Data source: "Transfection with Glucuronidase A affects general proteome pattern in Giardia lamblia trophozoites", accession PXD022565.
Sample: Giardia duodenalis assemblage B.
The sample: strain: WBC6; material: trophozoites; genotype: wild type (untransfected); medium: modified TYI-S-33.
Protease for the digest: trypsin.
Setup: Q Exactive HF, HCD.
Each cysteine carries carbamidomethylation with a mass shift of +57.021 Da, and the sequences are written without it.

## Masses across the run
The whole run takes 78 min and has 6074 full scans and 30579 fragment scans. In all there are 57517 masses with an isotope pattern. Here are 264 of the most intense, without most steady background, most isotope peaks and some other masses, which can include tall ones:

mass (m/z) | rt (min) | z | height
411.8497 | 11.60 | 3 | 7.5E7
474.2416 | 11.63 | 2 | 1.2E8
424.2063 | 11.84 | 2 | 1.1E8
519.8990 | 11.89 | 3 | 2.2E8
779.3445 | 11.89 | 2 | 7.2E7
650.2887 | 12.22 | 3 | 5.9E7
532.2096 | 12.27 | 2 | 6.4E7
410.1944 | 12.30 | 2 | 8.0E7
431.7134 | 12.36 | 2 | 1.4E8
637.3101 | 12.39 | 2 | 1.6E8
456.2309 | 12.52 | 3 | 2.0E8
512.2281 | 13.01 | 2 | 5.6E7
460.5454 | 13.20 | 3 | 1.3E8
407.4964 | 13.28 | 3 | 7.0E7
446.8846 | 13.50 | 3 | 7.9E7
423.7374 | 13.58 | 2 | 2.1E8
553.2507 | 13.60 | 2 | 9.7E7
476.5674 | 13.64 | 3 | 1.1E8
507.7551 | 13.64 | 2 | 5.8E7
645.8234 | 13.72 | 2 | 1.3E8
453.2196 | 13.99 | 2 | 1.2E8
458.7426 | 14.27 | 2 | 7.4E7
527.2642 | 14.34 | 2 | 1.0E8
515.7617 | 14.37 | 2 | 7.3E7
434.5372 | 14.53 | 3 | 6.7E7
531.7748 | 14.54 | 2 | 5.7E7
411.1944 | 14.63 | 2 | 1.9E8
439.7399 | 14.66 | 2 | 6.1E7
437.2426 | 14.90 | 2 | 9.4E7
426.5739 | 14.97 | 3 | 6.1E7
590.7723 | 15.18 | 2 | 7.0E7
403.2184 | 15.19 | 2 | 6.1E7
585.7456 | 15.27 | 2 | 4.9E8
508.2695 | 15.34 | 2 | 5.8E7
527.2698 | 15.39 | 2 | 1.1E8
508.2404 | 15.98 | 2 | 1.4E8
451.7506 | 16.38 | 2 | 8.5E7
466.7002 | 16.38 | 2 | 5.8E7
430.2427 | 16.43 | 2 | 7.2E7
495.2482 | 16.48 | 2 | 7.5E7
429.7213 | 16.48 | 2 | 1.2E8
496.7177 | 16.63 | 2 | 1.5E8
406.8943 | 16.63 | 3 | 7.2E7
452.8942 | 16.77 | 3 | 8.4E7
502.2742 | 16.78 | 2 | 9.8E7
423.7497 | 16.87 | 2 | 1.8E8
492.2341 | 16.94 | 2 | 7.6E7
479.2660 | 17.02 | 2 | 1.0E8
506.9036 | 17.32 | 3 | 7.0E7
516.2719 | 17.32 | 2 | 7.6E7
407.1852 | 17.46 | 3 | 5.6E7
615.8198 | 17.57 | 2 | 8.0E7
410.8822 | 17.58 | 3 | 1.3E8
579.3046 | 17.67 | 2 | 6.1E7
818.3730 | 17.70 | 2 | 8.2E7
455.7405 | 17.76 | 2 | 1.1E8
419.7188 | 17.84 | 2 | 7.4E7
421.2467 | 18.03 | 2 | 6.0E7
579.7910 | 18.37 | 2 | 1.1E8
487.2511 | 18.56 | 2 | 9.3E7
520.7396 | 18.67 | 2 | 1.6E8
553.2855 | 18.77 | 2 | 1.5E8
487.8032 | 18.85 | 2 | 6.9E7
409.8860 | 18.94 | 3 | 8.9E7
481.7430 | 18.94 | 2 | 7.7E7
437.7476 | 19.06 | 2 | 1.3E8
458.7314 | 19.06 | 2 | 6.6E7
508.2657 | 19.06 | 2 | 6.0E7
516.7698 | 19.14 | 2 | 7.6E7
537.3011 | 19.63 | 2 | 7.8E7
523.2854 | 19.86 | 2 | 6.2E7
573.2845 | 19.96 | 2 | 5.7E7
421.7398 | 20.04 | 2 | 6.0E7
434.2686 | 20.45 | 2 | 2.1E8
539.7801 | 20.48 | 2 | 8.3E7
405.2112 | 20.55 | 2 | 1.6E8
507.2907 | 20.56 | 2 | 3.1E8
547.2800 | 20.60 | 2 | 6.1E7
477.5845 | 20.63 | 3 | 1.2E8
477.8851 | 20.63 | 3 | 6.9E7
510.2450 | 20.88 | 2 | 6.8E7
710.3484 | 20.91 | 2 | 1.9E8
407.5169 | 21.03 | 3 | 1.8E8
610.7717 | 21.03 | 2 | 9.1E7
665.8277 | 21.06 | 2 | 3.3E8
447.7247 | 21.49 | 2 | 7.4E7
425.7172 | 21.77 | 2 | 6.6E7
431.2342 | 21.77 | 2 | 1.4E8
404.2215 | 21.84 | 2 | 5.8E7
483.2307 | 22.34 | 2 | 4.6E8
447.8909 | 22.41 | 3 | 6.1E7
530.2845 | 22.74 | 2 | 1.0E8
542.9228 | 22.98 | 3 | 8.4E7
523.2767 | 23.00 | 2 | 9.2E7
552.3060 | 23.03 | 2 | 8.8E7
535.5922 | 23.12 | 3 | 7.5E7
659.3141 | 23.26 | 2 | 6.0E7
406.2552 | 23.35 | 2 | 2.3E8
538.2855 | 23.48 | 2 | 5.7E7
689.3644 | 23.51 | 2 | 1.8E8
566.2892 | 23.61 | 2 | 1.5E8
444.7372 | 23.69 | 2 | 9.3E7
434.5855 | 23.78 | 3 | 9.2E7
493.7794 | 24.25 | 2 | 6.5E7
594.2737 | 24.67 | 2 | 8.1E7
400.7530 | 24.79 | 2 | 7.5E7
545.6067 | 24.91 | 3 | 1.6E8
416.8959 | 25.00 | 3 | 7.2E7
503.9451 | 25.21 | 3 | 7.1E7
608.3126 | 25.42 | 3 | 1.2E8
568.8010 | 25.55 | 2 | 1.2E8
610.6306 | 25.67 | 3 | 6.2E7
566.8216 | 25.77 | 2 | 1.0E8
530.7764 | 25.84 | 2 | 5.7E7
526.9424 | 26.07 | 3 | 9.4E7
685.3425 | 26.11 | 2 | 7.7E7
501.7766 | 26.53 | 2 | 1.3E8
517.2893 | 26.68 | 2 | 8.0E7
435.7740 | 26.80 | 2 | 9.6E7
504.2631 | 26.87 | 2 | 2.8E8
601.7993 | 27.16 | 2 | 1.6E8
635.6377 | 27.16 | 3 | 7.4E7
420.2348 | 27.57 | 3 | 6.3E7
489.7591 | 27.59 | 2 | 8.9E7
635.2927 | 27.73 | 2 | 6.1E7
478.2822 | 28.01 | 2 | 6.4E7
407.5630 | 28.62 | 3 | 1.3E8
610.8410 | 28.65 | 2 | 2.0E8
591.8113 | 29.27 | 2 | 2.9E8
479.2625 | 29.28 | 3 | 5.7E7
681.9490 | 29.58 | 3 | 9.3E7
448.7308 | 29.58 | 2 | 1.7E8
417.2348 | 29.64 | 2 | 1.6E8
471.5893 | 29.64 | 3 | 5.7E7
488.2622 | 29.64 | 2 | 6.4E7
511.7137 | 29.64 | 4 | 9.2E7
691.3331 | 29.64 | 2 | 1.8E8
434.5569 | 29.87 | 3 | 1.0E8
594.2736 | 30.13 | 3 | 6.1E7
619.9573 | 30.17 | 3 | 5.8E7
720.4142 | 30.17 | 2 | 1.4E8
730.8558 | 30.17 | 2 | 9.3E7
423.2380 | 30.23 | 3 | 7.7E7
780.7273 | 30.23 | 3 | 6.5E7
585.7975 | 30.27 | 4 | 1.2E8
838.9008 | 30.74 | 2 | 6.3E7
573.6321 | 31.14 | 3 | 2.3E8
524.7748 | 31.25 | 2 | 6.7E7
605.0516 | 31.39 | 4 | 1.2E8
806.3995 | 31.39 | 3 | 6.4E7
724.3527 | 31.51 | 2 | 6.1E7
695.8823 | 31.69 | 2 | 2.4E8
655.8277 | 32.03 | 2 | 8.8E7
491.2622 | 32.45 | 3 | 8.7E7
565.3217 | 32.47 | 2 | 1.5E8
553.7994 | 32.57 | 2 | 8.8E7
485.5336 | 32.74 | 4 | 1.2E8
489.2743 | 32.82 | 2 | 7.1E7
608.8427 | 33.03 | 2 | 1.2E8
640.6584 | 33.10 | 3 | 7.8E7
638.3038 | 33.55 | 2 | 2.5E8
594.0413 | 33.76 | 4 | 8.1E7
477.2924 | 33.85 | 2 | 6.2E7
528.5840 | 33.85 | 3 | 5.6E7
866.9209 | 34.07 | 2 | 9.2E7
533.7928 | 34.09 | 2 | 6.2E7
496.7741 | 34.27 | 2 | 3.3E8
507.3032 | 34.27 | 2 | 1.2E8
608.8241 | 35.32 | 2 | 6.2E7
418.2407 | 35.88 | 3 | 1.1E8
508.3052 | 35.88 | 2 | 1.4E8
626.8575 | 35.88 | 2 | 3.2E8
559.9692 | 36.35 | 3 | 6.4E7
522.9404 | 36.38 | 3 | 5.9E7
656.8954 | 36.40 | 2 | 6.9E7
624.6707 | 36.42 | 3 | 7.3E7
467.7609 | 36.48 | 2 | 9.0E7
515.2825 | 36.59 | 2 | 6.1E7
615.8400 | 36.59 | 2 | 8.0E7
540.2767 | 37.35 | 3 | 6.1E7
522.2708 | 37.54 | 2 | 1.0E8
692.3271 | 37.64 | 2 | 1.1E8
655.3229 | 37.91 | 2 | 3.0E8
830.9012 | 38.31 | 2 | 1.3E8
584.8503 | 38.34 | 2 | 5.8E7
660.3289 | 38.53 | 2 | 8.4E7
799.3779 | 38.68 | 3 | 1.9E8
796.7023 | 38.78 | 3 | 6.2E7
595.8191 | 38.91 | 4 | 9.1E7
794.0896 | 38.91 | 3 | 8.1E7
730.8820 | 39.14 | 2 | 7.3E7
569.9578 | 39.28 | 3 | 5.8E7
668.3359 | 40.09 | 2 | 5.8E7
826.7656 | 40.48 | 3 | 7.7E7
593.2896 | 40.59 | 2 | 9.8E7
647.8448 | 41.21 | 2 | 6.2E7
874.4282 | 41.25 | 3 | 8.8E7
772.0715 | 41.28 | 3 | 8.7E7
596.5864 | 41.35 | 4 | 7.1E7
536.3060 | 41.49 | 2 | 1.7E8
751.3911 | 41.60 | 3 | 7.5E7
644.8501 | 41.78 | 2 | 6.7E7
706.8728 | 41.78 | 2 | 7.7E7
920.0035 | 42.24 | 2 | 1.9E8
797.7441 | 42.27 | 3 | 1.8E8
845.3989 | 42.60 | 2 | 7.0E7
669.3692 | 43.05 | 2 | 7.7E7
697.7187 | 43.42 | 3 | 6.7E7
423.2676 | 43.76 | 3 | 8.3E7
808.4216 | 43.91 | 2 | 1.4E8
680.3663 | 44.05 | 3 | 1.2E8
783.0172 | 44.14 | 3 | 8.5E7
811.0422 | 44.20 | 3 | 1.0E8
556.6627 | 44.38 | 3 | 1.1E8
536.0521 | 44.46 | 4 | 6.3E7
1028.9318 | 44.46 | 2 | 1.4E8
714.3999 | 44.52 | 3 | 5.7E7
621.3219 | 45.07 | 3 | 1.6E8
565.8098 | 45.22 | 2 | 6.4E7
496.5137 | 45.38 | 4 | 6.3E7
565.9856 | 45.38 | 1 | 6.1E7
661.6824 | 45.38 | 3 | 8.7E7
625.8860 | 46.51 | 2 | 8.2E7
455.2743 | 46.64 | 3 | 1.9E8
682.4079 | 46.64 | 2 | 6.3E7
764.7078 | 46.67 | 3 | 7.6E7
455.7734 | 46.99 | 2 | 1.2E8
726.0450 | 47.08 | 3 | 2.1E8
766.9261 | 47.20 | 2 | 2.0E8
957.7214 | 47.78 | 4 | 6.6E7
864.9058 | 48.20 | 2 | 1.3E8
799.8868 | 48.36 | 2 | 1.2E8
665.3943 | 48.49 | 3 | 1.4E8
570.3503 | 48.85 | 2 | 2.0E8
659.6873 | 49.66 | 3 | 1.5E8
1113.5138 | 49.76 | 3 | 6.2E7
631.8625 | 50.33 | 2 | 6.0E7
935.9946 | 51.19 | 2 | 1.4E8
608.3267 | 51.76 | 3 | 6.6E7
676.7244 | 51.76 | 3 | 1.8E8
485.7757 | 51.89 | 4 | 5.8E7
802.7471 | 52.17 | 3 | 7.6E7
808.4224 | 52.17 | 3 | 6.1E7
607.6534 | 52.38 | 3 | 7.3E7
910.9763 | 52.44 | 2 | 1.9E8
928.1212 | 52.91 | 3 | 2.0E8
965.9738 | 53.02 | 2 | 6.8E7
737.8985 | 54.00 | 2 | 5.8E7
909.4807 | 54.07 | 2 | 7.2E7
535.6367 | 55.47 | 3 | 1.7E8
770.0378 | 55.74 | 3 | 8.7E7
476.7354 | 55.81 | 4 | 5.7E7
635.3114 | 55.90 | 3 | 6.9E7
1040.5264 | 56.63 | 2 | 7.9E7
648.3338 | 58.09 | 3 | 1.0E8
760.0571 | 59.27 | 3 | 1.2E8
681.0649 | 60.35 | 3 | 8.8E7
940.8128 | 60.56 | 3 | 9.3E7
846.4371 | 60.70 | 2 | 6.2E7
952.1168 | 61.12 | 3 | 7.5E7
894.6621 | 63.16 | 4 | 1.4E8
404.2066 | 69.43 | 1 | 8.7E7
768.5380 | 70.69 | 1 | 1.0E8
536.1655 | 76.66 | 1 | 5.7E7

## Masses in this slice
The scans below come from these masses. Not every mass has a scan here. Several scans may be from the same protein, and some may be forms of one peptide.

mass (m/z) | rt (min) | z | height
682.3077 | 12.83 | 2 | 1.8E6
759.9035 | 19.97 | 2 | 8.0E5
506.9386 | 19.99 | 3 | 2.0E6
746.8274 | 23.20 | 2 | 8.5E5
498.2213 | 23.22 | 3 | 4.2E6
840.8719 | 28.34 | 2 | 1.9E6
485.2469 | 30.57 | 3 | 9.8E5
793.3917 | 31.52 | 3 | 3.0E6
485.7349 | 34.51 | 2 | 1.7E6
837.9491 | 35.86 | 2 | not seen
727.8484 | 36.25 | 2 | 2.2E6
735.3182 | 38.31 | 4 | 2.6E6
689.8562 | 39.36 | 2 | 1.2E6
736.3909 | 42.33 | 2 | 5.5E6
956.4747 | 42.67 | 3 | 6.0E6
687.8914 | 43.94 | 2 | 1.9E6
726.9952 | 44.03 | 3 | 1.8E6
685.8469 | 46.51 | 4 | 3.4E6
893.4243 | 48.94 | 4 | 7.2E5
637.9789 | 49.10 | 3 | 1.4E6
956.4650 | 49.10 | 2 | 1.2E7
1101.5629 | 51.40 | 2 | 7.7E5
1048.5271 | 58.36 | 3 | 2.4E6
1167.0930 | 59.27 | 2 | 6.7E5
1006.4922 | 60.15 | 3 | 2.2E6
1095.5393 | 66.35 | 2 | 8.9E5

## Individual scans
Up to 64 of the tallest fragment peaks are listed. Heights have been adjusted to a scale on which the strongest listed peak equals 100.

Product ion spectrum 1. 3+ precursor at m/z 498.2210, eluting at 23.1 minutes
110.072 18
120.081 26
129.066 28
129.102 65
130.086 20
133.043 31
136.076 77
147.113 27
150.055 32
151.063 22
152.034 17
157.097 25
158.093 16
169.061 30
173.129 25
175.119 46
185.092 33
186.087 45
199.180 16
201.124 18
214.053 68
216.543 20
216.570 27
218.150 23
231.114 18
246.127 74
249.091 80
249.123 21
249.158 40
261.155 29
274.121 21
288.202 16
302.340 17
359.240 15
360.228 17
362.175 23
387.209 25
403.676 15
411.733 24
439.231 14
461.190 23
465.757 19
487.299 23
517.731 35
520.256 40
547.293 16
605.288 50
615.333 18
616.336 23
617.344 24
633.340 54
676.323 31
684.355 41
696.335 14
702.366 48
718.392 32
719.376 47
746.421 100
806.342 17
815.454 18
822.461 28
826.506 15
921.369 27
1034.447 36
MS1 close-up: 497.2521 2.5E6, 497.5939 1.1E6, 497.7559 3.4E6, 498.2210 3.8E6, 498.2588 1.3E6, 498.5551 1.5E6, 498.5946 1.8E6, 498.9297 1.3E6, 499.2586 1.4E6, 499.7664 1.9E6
Top hit: GQCILDDDHTYR
Confidence: 99%
Peak identities: 136.076 Y immonium, 175.119 y1, 186.087 b2, 1034.447 y8, 517.731 y8(2+), 133.043 C(cam) immonium, 169.061 b2-NH3, 921.369 y7, 387.209 int CIL, 461.190 y7(2+), 110.072 H immonium, 806.342 y6, 158.093 a2, 403.676 y6(2+), 439.231 y3
Apparently also in the isolation window: TM[+15.9949]IICVNK/2 at m/z 497.76, with 147.113 y1, 249.091 b2, 261.155 y2, 362.175 b3, 520.256 y4, 633.340 y5, 746.421 y6

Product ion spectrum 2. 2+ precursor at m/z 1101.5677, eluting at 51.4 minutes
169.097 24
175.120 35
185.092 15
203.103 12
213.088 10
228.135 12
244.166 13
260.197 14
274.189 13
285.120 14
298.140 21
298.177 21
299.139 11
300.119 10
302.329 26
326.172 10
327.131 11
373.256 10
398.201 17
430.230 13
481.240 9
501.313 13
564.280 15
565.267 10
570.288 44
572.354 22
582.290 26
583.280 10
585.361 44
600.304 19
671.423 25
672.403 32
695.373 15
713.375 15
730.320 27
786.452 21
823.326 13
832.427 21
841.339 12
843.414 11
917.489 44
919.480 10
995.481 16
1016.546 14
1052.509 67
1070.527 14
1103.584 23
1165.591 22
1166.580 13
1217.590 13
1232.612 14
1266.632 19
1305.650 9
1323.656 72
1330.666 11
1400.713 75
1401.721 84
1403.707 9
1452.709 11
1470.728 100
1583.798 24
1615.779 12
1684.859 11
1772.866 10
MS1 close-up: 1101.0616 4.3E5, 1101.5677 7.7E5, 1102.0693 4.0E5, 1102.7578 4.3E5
Top hit: TTINSTIFGTLGYCSPEVLK with an M+1 precursor
Confidence: 99%
Peak identities: 1470.728 y13, 1323.656 y12, 1052.509 y9, 585.361 y5, 672.403 y6, 1583.798 y14, 1165.591 y10, 298.177 b3-H2O, 832.427 y7, 600.304 b6-H2O, 1266.632 y11, 995.481 y8, 713.375 b7-H2O, 185.092 b2-H2O, 260.197 y2, 430.230 b4, 228.135 int IN, 203.103 b2, 1452.709 y13-H2O, 1684.859 y15, 326.172 int PEV, 1305.650 y12-H2O

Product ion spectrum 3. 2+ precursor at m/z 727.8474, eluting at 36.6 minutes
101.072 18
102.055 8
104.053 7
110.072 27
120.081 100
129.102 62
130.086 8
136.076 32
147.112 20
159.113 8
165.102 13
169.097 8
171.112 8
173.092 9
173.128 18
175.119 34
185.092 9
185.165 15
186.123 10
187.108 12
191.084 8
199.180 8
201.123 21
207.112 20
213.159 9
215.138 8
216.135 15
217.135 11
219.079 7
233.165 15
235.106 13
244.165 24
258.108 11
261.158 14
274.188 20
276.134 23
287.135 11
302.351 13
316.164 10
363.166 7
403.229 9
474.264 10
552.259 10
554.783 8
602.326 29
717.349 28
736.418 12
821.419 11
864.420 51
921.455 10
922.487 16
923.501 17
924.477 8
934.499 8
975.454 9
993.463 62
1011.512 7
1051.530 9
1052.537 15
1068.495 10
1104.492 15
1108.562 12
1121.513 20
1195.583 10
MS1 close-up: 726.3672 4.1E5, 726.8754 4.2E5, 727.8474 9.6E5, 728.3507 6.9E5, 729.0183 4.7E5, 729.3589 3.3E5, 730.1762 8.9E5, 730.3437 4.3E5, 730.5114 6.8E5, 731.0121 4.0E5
Top hit: VSFQEFDQAEVR
Confidence: 99%
Peak identities: 120.081 F immonium, 993.463 y8, 864.420 y7, 175.119 y1, 602.326 y5, 717.349 y6, 274.188 y2, 1121.513 y9, 101.072 Q immonium, 1104.492 y9-NH3, 187.108 b2, 316.164 b3-H2O, 474.264 y4, 552.259 y9-H2O(2+), 403.229 y3, 975.454 y8-H2O, 102.055 E immonium, 159.113 a2, 169.097 b2-H2O, 363.166 int SFQ

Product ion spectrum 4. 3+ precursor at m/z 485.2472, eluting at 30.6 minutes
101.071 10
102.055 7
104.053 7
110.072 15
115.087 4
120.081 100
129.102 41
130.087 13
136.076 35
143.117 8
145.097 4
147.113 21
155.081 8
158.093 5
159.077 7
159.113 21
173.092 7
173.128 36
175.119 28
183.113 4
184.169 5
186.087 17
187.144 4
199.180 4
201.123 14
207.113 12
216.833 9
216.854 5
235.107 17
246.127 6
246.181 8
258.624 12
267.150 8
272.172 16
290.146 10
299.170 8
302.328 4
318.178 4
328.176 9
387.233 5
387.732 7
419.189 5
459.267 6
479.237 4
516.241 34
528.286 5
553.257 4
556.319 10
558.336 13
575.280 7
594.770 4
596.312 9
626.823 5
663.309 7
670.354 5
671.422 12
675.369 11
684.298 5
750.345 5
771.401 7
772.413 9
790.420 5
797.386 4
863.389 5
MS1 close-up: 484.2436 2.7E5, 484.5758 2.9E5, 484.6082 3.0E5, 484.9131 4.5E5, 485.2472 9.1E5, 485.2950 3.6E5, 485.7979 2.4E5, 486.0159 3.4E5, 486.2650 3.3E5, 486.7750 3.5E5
Top hit: IRTGQFSFPEDR with an M+1 precursor
Confidence: 99%
Peak identities: 120.081 F immonium, 516.241 y4, 175.119 y1, 258.624 y4(2+), 556.319 b5, 101.071 Q immonium, 290.146 y2, 772.413 b7-H2O, 102.055 E immonium, 663.309 y5, 419.189 y3, 790.420 b7, 750.345 y6, 158.093 y1-NH3, 479.237 precursor-NH3(3+)

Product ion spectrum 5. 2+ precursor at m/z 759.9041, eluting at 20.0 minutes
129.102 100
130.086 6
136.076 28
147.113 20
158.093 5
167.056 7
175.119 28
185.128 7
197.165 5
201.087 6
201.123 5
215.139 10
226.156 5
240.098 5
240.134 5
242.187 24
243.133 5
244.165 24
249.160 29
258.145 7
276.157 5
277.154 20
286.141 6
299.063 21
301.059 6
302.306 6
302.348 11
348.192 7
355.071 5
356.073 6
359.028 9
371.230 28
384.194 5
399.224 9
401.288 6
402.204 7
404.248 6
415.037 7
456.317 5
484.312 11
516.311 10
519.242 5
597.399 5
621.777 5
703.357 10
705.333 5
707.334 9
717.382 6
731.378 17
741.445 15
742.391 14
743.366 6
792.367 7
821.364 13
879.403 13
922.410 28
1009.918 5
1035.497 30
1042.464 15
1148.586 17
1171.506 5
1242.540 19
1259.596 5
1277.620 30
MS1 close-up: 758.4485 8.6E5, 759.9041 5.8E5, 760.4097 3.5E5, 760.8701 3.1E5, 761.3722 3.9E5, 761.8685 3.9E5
Top hit: LKEILTNTSNEEK
Confidence: 99%
Peak identities: 129.102 y1-H2O, 1035.497 y9, 1277.620 y11, 922.410 y8, 371.230 b3, 242.187 b2, 147.113 y1, 1148.586 y10, 821.364 y7, 484.312 b4, 703.357 y12(2+), 258.145 y2-H2O, 130.086 y1-NH3, 1259.596 y11-H2O, 519.242 y4, 597.399 b5, 276.157 y2, 456.317 a4

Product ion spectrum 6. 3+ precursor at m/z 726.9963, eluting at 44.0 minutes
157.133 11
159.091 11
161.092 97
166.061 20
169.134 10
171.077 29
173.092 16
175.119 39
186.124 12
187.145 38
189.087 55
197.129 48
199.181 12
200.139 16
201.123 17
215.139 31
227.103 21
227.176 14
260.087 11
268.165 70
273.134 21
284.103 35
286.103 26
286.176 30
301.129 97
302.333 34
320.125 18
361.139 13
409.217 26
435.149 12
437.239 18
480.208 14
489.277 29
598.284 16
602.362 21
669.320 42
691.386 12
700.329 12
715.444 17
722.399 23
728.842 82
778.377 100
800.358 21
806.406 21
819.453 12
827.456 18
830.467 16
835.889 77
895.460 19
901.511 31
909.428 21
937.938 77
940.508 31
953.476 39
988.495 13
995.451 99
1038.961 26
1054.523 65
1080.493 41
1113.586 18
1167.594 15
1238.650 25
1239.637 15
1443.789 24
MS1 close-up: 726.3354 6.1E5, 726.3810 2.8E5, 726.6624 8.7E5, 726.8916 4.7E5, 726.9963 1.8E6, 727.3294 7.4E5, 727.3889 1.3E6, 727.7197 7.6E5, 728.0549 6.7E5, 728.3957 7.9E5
Top hit: TSDGFDVGYRPMQWEFSR with an M+1 precursor
Confidence: 99%
Peak identities: 778.377 y12(2+), 995.451 y16(2+), 161.092 a2, 728.842 y11(2+), 937.938 y15(2+), 835.889 y13(2+), 189.087 b2, 1080.493 y8, 175.119 y1, 171.077 b2-H2O, 1038.961 y17(2+), 286.103 b3-H2O, 409.217 y3, 909.428 y14(2+), 320.125 int DGF, 361.139 b4, 435.149 int DGFD, 700.329 y10(2+), 159.091 W immonium, 260.087 int SDG

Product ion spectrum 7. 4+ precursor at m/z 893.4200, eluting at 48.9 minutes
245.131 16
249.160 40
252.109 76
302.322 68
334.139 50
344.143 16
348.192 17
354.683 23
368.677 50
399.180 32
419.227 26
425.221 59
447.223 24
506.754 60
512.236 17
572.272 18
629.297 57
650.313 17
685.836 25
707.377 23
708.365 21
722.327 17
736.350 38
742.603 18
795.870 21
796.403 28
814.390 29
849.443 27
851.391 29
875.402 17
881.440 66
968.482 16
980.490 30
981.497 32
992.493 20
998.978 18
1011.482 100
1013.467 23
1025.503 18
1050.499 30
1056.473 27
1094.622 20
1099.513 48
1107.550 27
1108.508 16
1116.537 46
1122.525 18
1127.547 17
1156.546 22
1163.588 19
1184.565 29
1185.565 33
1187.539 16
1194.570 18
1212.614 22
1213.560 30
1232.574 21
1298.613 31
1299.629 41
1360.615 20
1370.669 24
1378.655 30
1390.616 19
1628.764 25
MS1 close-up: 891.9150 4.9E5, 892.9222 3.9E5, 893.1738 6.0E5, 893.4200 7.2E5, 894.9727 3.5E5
Top hit: NHFISHLYMNLSDDYISINHQATSEFGYPR with an M+1 precursor
Confidence: 85%
Peak identities: 252.109 b2, 506.754 b8(2+), 425.221 b7(2+), 629.297 b10(2+), 368.677 b6(2+), 334.139 int EFG, 736.350 b6, 399.180 b3, 1298.613 b22-H2O(2+), 849.443 b7, 685.836 b11(2+), 1370.669 b11, 572.272 b9(2+), 348.192 int FIS

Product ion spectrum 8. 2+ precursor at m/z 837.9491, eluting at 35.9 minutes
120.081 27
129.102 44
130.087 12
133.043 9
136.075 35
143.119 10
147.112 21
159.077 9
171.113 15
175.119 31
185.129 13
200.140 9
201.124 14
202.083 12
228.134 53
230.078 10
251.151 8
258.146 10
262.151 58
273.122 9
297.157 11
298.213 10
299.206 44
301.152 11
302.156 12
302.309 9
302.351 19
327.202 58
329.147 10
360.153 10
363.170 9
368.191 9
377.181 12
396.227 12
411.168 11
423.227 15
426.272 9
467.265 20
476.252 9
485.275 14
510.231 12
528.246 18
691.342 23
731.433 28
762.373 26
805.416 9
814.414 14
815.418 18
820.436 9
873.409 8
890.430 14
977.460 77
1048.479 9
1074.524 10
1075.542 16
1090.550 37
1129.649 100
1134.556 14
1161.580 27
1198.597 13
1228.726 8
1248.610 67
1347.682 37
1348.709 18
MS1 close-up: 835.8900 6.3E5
Top hit: SANSSVPSTLPISVSTK
Confidence: 90%
Peak identities: 1129.649 y11, 129.102 y1-H2O, 731.433 y7, 147.112 y1, 528.246 b6-H2O, 130.087 y1-NH3, 360.153 b4, 273.122 b3, 159.077 b2, 1228.726 y12
Apparently also in the isolation window: VAGVVSAISQASQVDSR/2 at m/z 837.44, with 171.113 b2, 175.119 y1, 228.134 b3, 262.151 y2, 327.202 b4, 377.181 y3, 426.272 b5, 476.252 y4, 691.342 y6, 762.373 y7, 1090.550 y10

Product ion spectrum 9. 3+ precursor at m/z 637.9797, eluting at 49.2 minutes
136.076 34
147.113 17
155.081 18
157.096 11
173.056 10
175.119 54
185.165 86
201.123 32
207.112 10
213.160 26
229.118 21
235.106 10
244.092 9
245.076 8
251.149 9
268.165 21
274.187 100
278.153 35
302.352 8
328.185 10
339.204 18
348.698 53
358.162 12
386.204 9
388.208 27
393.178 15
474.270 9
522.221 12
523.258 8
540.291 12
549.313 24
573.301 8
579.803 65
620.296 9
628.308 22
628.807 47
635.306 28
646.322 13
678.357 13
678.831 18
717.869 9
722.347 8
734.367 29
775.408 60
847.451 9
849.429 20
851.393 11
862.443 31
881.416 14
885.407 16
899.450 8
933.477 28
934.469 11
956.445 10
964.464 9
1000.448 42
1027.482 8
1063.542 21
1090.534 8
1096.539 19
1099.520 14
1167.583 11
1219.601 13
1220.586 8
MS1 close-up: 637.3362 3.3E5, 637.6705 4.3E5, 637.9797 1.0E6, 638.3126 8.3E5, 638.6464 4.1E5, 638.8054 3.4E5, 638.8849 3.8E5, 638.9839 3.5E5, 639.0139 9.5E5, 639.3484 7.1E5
Top hit: GDASFPGLAYASPEFLNR
Confidence: 99%
Peak identities: 775.408 y6, 175.119 y1, 136.076 Y immonium, 862.443 y7, 933.477 y8, 388.208 y6(2+), 549.313 y4, 268.165 int PGL, 1096.539 y9, 339.204 int PGLA, 678.357 y5, 1167.583 y10, 173.056 b2, 717.869 y13(2+), 244.092 b3, 573.301 int PGLAYA
Apparently also in the isolation window: LVDLLHENELVLEDMK/3 at m/z 637.34, with 147.113 y1, 213.160 b2, 278.153 y2, 328.185 b3, 393.178 y3, 522.221 y4, 635.306 y5, 1063.542 b9

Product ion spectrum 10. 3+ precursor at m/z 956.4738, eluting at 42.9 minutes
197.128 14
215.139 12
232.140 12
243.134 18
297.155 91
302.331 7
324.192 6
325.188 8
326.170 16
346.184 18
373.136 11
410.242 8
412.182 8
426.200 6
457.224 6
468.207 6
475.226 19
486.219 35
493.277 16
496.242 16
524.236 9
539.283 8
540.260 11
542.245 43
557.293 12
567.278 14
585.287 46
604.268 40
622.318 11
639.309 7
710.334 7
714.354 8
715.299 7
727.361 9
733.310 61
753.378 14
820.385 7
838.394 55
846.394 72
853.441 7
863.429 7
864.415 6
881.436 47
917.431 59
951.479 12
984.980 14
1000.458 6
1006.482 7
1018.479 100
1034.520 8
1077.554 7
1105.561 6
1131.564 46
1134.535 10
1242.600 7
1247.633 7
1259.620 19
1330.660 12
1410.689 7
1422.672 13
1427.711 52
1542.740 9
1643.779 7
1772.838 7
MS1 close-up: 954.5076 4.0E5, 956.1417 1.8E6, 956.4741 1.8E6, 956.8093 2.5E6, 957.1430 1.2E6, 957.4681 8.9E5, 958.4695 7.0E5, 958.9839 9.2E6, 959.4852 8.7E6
Top hit: none found

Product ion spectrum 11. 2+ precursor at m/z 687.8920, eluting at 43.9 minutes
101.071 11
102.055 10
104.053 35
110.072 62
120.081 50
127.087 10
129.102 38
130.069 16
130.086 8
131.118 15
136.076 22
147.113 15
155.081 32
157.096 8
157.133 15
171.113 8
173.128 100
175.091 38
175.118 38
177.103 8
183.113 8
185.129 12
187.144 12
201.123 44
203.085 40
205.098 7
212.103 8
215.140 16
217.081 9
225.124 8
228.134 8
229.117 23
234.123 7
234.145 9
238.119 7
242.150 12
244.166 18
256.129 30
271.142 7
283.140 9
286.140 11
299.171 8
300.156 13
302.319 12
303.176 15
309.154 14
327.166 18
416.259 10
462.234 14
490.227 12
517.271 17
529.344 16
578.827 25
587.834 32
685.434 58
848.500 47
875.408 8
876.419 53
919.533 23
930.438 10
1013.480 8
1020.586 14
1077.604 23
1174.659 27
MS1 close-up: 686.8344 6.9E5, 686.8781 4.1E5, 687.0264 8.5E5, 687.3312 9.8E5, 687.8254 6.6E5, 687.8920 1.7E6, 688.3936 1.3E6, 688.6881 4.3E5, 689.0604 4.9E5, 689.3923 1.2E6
Top hit: SIPGTAYGVLLGAR
Confidence: 99%
Peak identities: 173.128 a2, 685.434 y7, 848.500 y8, 201.123 b2, 175.118 y1, 587.834 y12(2+), 256.129 int PGT, 1174.659 y12, 578.827 y12-H2O(2+), 1077.604 y11, 919.533 y9, 136.076 Y immonium, 327.166 int PGTA, 529.344 y5, 303.176 y3, 1020.586 y10, 490.227 int PGTAY, 242.150 int LGA, 416.259 y4, 183.113 b2-H2O, 238.119 int PGT-H2O

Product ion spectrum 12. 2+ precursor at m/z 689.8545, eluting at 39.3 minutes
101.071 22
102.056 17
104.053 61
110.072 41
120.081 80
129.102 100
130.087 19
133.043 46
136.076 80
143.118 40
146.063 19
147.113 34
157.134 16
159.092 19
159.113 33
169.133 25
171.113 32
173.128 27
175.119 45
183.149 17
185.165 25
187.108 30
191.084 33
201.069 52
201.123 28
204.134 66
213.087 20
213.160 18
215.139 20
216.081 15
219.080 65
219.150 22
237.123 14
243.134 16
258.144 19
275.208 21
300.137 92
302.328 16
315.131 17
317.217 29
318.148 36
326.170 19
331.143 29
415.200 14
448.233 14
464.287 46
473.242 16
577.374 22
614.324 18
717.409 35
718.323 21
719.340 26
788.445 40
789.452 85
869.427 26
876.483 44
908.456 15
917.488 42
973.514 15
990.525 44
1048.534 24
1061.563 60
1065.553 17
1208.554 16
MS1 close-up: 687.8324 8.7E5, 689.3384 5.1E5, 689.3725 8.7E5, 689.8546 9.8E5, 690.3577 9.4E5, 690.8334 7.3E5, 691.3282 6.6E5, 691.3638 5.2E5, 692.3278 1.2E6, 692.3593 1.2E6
Top hit: MSVANSPDIFIGK
Confidence: 99%
Peak identities: 129.102 y1-H2O, 300.137 b3-H2O, 789.452 y7, 120.081 F immonium, 204.134 y2, 219.080 b2, 104.053 M immonium, 1061.563 y10, 201.069 b2-H2O, 464.287 y4, 990.525 y9, 876.483 y8, 143.118 int VA-CO, 318.148 b3, 147.113 y1, 191.084 a2, 171.113 int VA, 187.108 y2-NH3, 317.217 y3, 577.374 y5, 213.087 int PD, 130.087 y1-NH3, 326.170 int PDI, 258.144 int SVA, 473.242 int PDIF

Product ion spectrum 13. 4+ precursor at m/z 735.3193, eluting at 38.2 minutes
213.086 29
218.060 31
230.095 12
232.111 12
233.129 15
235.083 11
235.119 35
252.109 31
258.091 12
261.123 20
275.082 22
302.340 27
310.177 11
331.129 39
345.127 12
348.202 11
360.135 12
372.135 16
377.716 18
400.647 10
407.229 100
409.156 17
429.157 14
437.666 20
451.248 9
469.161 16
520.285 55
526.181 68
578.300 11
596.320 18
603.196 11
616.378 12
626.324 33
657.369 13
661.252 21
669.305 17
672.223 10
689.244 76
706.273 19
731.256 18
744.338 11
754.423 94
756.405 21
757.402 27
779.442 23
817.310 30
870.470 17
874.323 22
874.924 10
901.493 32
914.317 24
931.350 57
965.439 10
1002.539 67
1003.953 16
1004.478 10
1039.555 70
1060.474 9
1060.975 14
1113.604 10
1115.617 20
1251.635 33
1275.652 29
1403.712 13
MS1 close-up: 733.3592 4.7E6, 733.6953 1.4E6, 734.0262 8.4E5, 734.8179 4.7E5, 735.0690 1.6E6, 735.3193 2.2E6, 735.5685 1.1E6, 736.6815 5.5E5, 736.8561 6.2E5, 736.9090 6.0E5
Top hit: NHGCGYQGGPCNCAQCITFPHLPYK with an M+2 precursor
Confidence: 98%
Peak identities: 407.229 y3, 754.423 y6, 689.244 b6, 526.181 b5, 1002.539 y8, 931.350 b9, 235.119 int PH, 901.493 y7, 218.060 int GC, 252.109 b2, 817.310 b7, 1275.652 y10, 914.317 b9-NH3, 275.082 int CN, 874.323 b8, 661.252 a6, 437.666 b8(2+), 1115.617 y9, 261.123 int PY, 377.716 y6(2+), 731.256 int PCNCAQ, 409.156 b7(2+), 669.305 y16(3+), 372.135 int PCN, 469.161 b4, 233.129 int PY-CO, 1060.975 y18(2+) 13C, 429.157 b8-NH3(2+), 1403.712 y11, 657.369 y5, 360.135 int CAQ, 258.091 int PC, 230.095 int PC-CO, 345.127 b6(2+), 310.177 y2, 235.083 b4(2+), 348.202 int PHL, 603.196 int PCNCA, 400.647 b7-NH3(2+), 672.223 b6-NH3, 874.924 y14(2+), 1060.474 y18(2+), 451.248 y7(2+)

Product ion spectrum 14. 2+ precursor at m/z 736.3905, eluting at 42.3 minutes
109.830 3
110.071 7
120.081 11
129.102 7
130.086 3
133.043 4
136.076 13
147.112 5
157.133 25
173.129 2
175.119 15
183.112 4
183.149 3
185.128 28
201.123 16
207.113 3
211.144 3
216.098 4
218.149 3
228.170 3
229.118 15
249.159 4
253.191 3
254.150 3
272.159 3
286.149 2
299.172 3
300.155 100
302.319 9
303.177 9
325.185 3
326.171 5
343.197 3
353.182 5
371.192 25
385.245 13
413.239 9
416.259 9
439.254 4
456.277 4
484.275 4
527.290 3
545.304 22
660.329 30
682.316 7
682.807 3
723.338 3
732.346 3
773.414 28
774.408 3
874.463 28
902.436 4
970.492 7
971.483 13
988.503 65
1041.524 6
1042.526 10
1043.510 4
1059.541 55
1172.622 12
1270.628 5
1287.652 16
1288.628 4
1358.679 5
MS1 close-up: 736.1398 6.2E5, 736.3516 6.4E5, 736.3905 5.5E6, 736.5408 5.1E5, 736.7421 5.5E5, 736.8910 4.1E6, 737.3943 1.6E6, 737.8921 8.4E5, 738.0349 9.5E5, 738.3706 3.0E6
Top hit: IADLANTIDELQR
Confidence: 99%
Peak identities: 300.155 b3, 988.503 y8, 1059.541 y9, 660.329 y5, 773.414 y6, 185.128 b2, 874.463 y7, 157.133 a2, 371.192 int ELQ, 545.304 y4, 1287.652 y11, 201.123 int DL-CO, 229.118 int DL, 175.119 y1, 971.483 y8-NH3, 385.245 a4, 1172.622 y10, 416.259 y3, 303.177 y2, 413.239 b4, 970.492 y8-H2O, 1041.524 y9-H2O, 1358.679 y12, 1270.628 y11-NH3, 353.182 int ELQ-H2O, 216.098 int NT, 484.275 b5, 456.277 a5, 527.290 y4-H2O, 299.172 int LAN, 272.159 a3, 286.149 y2-NH3

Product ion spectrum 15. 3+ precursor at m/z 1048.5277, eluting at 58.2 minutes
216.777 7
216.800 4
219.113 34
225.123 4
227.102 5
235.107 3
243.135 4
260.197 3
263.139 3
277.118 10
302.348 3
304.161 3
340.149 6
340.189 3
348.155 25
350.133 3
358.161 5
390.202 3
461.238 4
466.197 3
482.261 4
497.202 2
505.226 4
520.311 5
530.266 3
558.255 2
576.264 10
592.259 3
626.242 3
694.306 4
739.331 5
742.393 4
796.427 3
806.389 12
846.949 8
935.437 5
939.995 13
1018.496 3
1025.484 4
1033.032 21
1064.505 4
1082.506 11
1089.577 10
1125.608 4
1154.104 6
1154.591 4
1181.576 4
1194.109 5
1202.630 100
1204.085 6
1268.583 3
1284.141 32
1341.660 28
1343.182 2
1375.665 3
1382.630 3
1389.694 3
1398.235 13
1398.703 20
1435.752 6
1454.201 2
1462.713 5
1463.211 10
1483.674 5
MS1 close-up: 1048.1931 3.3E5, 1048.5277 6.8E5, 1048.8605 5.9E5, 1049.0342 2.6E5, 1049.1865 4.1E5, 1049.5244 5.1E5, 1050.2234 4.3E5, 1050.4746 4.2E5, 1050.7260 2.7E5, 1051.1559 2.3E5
Top hit: AFELDYPEIWWTRPTNYSLTNGIVTR with an M+1 precursor
Confidence: 90%
Peak identities: 1202.630 y20(2+), 219.113 b2, 1284.141 y21(2+), 1341.660 y22(2+), 348.155 b3, 1033.032 y17(2+), 1398.235 y23(2+), 939.995 y16(2+), 1089.577 y18(2+), 1463.211 y24(2+) 13C, 576.264 b5, 277.118 int FE, 846.949 y15(2+), 340.149 int ELD-H2O, 1435.752 y13, 1154.104 y19(2+), 358.161 int ELD, 1194.109 y20-NH3(2+), 1462.713 y24(2+), 739.331 b6, 227.102 int PE, 225.123 int EL-H2O, 461.238 b4, 243.135 int EL, 505.226 int FELD, 796.427 y14(2+), 1389.694 y23-NH3(2+), 390.202 int FEL, 1375.665 b23-H2O(2+), 340.189 int PEI, 1454.201 y24-NH3(2+), 558.255 b5-H2O

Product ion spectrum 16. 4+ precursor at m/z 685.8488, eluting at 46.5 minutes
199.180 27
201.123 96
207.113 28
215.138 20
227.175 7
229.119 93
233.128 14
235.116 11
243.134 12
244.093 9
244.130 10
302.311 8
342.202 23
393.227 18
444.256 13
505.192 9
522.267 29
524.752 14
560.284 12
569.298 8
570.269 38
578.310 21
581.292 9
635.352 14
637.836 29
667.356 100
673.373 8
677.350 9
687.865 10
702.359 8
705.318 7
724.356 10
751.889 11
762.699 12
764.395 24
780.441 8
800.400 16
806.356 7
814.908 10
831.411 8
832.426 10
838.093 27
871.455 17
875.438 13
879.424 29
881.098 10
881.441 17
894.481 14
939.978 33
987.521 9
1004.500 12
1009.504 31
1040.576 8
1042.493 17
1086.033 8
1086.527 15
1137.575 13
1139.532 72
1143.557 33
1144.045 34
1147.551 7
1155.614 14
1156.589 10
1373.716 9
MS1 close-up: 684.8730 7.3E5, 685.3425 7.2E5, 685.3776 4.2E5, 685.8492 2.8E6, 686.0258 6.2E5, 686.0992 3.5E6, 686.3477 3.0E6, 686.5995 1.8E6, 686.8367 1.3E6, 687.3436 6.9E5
Top hit: VELIDYEHLRPHVPYDEIEAFR
Confidence: 99%
Peak identities: 201.123 a2, 229.119 b2, 1139.532 y9, 570.269 y9(2+), 939.978 y15(2+), 1143.557 y18(2+), 879.424 y7, 522.267 y4, 838.093 y20(3+), 199.180 int LI-CO, 764.395 y6, 342.202 b3, 215.138 int EL-CO, 393.227 y3, 871.455 y14(2+), 1042.493 y8, 800.400 y19(3+), 1086.527 y17(2+) 13C, 635.352 y5, 1004.500 y16(2+), 762.699 y18(3+), 243.134 int EL, 751.889 b12(2+), 814.908 y13(2+), 724.356 y17(3+), 881.098 y21(3+), 505.192 int PYDE, 1086.033 y17(2+), 227.175 int LI
Apparently also in the isolation window: SFQDNIPFFTR/2 at m/z 686.34, with 667.356 y5, 705.318 b6, 780.441 y6, 894.481 y7, 1009.504 y8, 1137.575 y9

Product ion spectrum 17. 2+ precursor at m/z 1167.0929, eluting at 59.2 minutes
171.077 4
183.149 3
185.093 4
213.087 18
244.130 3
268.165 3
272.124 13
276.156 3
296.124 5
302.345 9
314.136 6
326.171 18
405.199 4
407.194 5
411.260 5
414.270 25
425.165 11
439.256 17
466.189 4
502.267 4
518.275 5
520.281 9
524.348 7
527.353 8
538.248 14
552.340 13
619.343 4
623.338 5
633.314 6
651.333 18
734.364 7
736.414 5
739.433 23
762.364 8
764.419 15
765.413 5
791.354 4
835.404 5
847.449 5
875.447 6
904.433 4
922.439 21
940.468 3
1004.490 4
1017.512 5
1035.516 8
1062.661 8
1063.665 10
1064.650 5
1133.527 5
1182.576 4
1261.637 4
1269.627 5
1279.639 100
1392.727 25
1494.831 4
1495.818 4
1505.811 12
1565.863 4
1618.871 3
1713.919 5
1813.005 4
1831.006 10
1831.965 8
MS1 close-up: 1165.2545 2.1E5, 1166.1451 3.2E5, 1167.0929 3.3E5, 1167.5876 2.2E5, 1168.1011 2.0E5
Top hit: STTPDPDLLLPFISTTDIEEK with an M+1 precursor
Confidence: 99%
Peak identities: 1279.639 y11, 1392.727 y12, 922.439 y8, 326.171 int PDL, 213.087 int PD, 651.333 int PDPDLL, 439.256 int PDLL, 538.248 int PDPDL, 552.340 int PDLLL, 272.124 b3-H2O, 1505.811 y13, 425.165 int PDPD, 1831.006 y16, 1035.516 y9, 734.364 y6, 314.136 int TPD, 633.314 y5, 835.404 y7, 518.275 y4, 1017.512 y9-H2O, 296.124 int TPD-H2O, 904.433 y8-H2O, 171.077 b2-H2O, 185.093 int PD-CO, 405.199 y3, 1261.637 y11-H2O, 1182.576 y10, 940.468 b9, 1618.871 y14, 276.156 y2

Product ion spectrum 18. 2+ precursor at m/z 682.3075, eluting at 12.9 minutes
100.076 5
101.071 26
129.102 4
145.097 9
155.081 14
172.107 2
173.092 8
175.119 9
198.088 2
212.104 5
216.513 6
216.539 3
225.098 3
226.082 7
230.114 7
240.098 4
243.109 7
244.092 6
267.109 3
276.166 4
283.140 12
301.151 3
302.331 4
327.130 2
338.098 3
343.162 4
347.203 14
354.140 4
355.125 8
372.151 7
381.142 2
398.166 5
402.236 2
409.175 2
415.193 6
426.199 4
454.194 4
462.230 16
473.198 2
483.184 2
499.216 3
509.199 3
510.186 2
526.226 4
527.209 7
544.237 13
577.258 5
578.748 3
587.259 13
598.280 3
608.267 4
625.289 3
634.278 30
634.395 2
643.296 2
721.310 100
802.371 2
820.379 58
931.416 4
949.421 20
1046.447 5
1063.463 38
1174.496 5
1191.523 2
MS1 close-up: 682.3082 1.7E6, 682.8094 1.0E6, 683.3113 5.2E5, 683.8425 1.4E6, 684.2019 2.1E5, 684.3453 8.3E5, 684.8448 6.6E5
Top hit: ATQNEVSGDDATR
Confidence: 99%
Peak identities: 721.310 y7, 820.379 y8, 1063.463 y10, 634.278 y6, 101.071 Q immonium, 949.421 y9, 462.230 y4, 347.203 y3, 155.081 b2-H2O, 544.237 b5, 587.259 y11-H2O(2+), 283.140 b3-H2O, 175.119 y1, 145.097 a2, 173.092 b2, 230.114 int TQ, 372.151 int QNE, 243.109 int QN, 226.082 int NE-H2O, 527.209 b5-NH3, 244.092 int NE, 415.193 b4, 398.166 b4-NH3, 1174.496 y11-NH3, 212.104 int TQ-H2O, 577.258 y5, 354.140 int QNE-H2O, 276.166 y2, 931.416 y9-H2O, 343.162 int NEV, 526.226 b5-H2O, 301.151 b3, 625.289 b6-H2O, 1191.523 y11, 802.371 y8-H2O, 473.198 int TQNE

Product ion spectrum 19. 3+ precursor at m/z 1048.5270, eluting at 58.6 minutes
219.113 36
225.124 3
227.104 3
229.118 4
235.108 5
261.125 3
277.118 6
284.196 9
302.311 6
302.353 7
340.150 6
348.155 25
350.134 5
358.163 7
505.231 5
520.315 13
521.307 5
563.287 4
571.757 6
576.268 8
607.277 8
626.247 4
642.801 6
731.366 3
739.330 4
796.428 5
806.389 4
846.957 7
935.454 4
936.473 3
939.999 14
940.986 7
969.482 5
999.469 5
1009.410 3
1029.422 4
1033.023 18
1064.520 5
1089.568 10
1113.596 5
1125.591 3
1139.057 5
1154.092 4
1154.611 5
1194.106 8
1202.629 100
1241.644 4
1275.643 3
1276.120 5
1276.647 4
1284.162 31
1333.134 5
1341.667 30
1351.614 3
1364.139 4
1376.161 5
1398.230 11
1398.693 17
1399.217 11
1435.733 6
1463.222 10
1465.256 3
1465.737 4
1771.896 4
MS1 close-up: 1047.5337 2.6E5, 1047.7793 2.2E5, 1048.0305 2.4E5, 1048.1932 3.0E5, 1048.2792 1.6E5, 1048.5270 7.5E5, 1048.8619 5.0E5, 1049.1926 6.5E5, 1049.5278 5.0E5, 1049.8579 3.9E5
Top hit: AFELDYPEIWWTRPTNYSLTNGIVTR with an M+1 precursor
Confidence: 90%
Peak identities: 1202.629 y20(2+), 219.113 b2, 1284.162 y21(2+), 1341.667 y22(2+), 348.155 b3, 1033.023 y17(2+), 939.999 y16(2+), 1398.230 y23(2+), 1089.568 y18(2+), 1194.106 y20-NH3(2+), 576.268 b5, 846.957 y15(2+), 358.163 int ELD, 277.118 int FE, 340.150 int ELD-H2O, 1435.733 y13, 796.428 y14(2+), 505.231 int FELD, 1333.134 y22-NH3(2+), 1376.161 b23-NH3(2+), 1154.092 y19(2+), 739.330 b6, 229.118 int LD, 261.125 int YP, 227.104 int PE, 1275.643 y21-NH3(2+)

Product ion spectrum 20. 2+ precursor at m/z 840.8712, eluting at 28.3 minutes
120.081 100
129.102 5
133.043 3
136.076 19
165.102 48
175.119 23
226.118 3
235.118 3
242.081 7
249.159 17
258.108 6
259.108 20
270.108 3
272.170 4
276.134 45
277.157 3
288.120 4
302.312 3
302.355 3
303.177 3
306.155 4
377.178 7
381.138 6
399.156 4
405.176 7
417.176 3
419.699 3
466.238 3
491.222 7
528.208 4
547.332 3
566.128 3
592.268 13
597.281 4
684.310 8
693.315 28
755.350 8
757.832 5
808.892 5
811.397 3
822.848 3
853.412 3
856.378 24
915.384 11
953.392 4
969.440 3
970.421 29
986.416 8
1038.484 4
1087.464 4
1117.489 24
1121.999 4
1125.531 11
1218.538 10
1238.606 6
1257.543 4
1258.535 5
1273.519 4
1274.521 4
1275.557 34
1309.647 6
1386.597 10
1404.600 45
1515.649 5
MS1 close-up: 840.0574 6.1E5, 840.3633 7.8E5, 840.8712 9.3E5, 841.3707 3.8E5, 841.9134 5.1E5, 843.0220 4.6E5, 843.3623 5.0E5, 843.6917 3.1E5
Top hit: FQEGTFNYTTNSDR with an M+1 precursor
Confidence: 99%
Peak identities: 120.081 F immonium, 1404.600 y12, 276.134 b2, 1275.557 y11, 970.421 y8, 693.315 y6, 1117.489 y9, 856.378 y7, 175.119 y1, 259.108 b2-NH3, 136.076 Y immonium, 592.268 y5, 1386.597 y12-H2O, 1218.538 y10, 405.176 b3, 491.222 y4, 377.178 y3, 258.108 int QE, 757.832 y13-H2O(2+), 1258.535 y11-NH3, 953.392 y8-NH3, 1257.543 y11-H2O, 288.120 int EGT, 270.108 int EGT-H2O

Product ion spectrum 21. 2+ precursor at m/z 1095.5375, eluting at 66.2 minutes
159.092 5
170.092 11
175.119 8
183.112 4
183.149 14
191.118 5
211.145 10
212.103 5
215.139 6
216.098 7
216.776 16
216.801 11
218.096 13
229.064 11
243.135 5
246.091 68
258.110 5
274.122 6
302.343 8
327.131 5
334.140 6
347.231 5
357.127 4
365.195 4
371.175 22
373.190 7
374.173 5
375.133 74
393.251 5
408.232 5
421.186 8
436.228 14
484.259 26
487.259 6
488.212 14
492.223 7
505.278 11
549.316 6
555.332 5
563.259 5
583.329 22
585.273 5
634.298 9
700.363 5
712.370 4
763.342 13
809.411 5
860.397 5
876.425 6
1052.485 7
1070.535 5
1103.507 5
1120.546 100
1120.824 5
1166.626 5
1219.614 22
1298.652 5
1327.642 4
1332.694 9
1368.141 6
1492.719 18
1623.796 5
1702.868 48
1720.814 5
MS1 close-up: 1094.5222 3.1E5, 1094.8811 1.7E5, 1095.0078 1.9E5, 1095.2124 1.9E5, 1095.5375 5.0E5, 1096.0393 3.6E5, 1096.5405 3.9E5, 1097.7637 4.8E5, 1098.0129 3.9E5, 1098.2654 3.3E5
Top hit: NMELPICLVPFIEAAACNK
Confidence: 99%
Peak identities: 1120.546 y10, 375.133 b3, 246.091 b2, 1702.868 y15, 484.259 int LPIC, 583.329 int PICLV, 371.175 int PIC, 1219.614 y11, 1492.719 y13, 183.149 int LP-CO, 488.212 b4, 218.096 a2, 763.342 y7, 229.064 b2-NH3, 211.145 int LP, 1332.694 y12, 634.298 y6, 421.186 y3, 373.190 int CLV, 492.223 y4, 876.425 y8, 215.139 int EL-CO, 274.122 int IC, 585.273 b5, 1103.507 y10-NH3, 243.135 int EL, 563.259 y5, 374.173 int MEL, 1070.535 b9, 357.127 b3-H2O

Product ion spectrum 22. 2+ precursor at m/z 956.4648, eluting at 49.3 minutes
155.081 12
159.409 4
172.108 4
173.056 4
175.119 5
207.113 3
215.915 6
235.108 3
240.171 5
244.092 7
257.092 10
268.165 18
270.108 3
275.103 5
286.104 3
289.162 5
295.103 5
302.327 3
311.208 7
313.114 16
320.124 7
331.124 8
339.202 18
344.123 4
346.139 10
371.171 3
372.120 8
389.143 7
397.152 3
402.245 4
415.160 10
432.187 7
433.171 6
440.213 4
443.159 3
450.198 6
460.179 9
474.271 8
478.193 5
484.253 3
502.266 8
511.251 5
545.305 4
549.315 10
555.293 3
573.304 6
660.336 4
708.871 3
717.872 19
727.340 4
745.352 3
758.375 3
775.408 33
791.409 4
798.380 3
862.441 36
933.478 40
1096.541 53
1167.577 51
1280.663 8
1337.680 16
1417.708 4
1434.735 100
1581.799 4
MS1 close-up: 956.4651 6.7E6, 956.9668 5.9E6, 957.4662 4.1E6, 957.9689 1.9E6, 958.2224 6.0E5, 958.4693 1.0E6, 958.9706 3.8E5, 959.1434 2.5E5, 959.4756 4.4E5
The same neutral mass as scan 9, at another charge and at about the same time. Recurring here: scan 9's y1, y4, y6, y7, y8, y9, y10 and y13(2+).
Top hit: GDASFPGLAYASPEFLNR
Confidence: 99%
Peak identities: 1434.735 y13, 1096.541 y9, 1167.577 y10, 933.478 y8, 862.441 y7, 775.408 y6, 717.872 y13(2+), 268.165 int PGL, 339.202 int PGLA, 313.114 b4-H2O, 1337.680 y12, 155.081 int PG, 549.315 y4, 460.179 b5-H2O, 502.266 int PGLAY, 331.124 b4, 1280.663 y11, 244.092 b3, 573.304 int PGLAYA, 450.198 a5, 478.193 b5, 175.119 y1, 289.162 y2, 727.340 b8-H2O, 173.056 b2, 791.409 y14(2+), 1417.708 y13-NH3, 402.245 y3, 1581.799 y14, 207.113 int SF-CO, 798.380 b9-H2O, 745.352 b8, 708.871 y13-H2O(2+), 235.108 int SF

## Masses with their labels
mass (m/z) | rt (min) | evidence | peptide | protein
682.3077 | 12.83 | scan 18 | ATQNEVSGDDATR | -
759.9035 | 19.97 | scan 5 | LKEILTNTSNEEK | -
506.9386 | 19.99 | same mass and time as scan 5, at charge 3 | LKEILTNTSNEEK | -
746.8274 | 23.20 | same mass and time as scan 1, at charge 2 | GQCILDDDHTYR | -
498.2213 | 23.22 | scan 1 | GQCILDDDHTYR | -
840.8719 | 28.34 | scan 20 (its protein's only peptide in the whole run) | FQEGTFNYTTNSDR with an M+1 precursor | Putative Transglutaminase/protease (A0A132NYD7) (rests on one peptide)
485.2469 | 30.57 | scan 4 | IRTGQFSFPEDR with an M+1 precursor | -
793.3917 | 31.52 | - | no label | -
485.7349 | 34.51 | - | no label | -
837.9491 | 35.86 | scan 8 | SANSSVPSTLPISVSTK | -
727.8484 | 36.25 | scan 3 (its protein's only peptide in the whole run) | VSFQEFDQAEVR | Putative Transglutaminase/protease (A0A132NYD7) (rests on one peptide)
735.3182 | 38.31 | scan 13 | NHGCGYQGGPCNCAQCITFPHLPYK with an M+2 precursor | -
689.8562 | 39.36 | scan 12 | MSVANSPDIFIGK | -
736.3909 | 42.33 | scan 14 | IADLANTIDELQR | -
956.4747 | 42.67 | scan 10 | no label | -
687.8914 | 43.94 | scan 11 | SIPGTAYGVLLGAR | -
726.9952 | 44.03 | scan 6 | TSDGFDVGYRPMQWEFSR with an M+1 precursor | -
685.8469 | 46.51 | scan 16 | VELIDYEHLRPHVPYDEIEAFR | -
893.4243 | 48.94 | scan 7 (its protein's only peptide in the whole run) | NHFISHLYMNLSDDYISINHQATSEFGYPR with an M+1 precursor | Putative Transglutaminase/protease (A0A132NYD7) (rests on one peptide)
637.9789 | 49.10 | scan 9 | GDASFPGLAYASPEFLNR | -
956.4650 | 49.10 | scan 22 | GDASFPGLAYASPEFLNR | -
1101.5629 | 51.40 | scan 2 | TTINSTIFGTLGYCSPEVLK with an M+1 precursor | -
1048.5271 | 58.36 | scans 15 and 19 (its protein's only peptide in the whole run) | AFELDYPEIWWTRPTNYSLTNGIVTR with an M+1 precursor | Putative Transglutaminase/protease (A0A132NYD7) (rests on one peptide)
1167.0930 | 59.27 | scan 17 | STTPDPDLLLPFISTTDIEEK with an M+1 precursor | -
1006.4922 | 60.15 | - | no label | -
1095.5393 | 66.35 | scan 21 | NMELPICLVPFIEAAACNK | -

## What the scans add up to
- Scans 3, 7, 15, 19 and 20: 4 peptides of Putative Transglutaminase/protease (QR46_1285, A0A132NYD7). These scans cover residues 98-135, 262-291 and 469-482 of its 493 residues.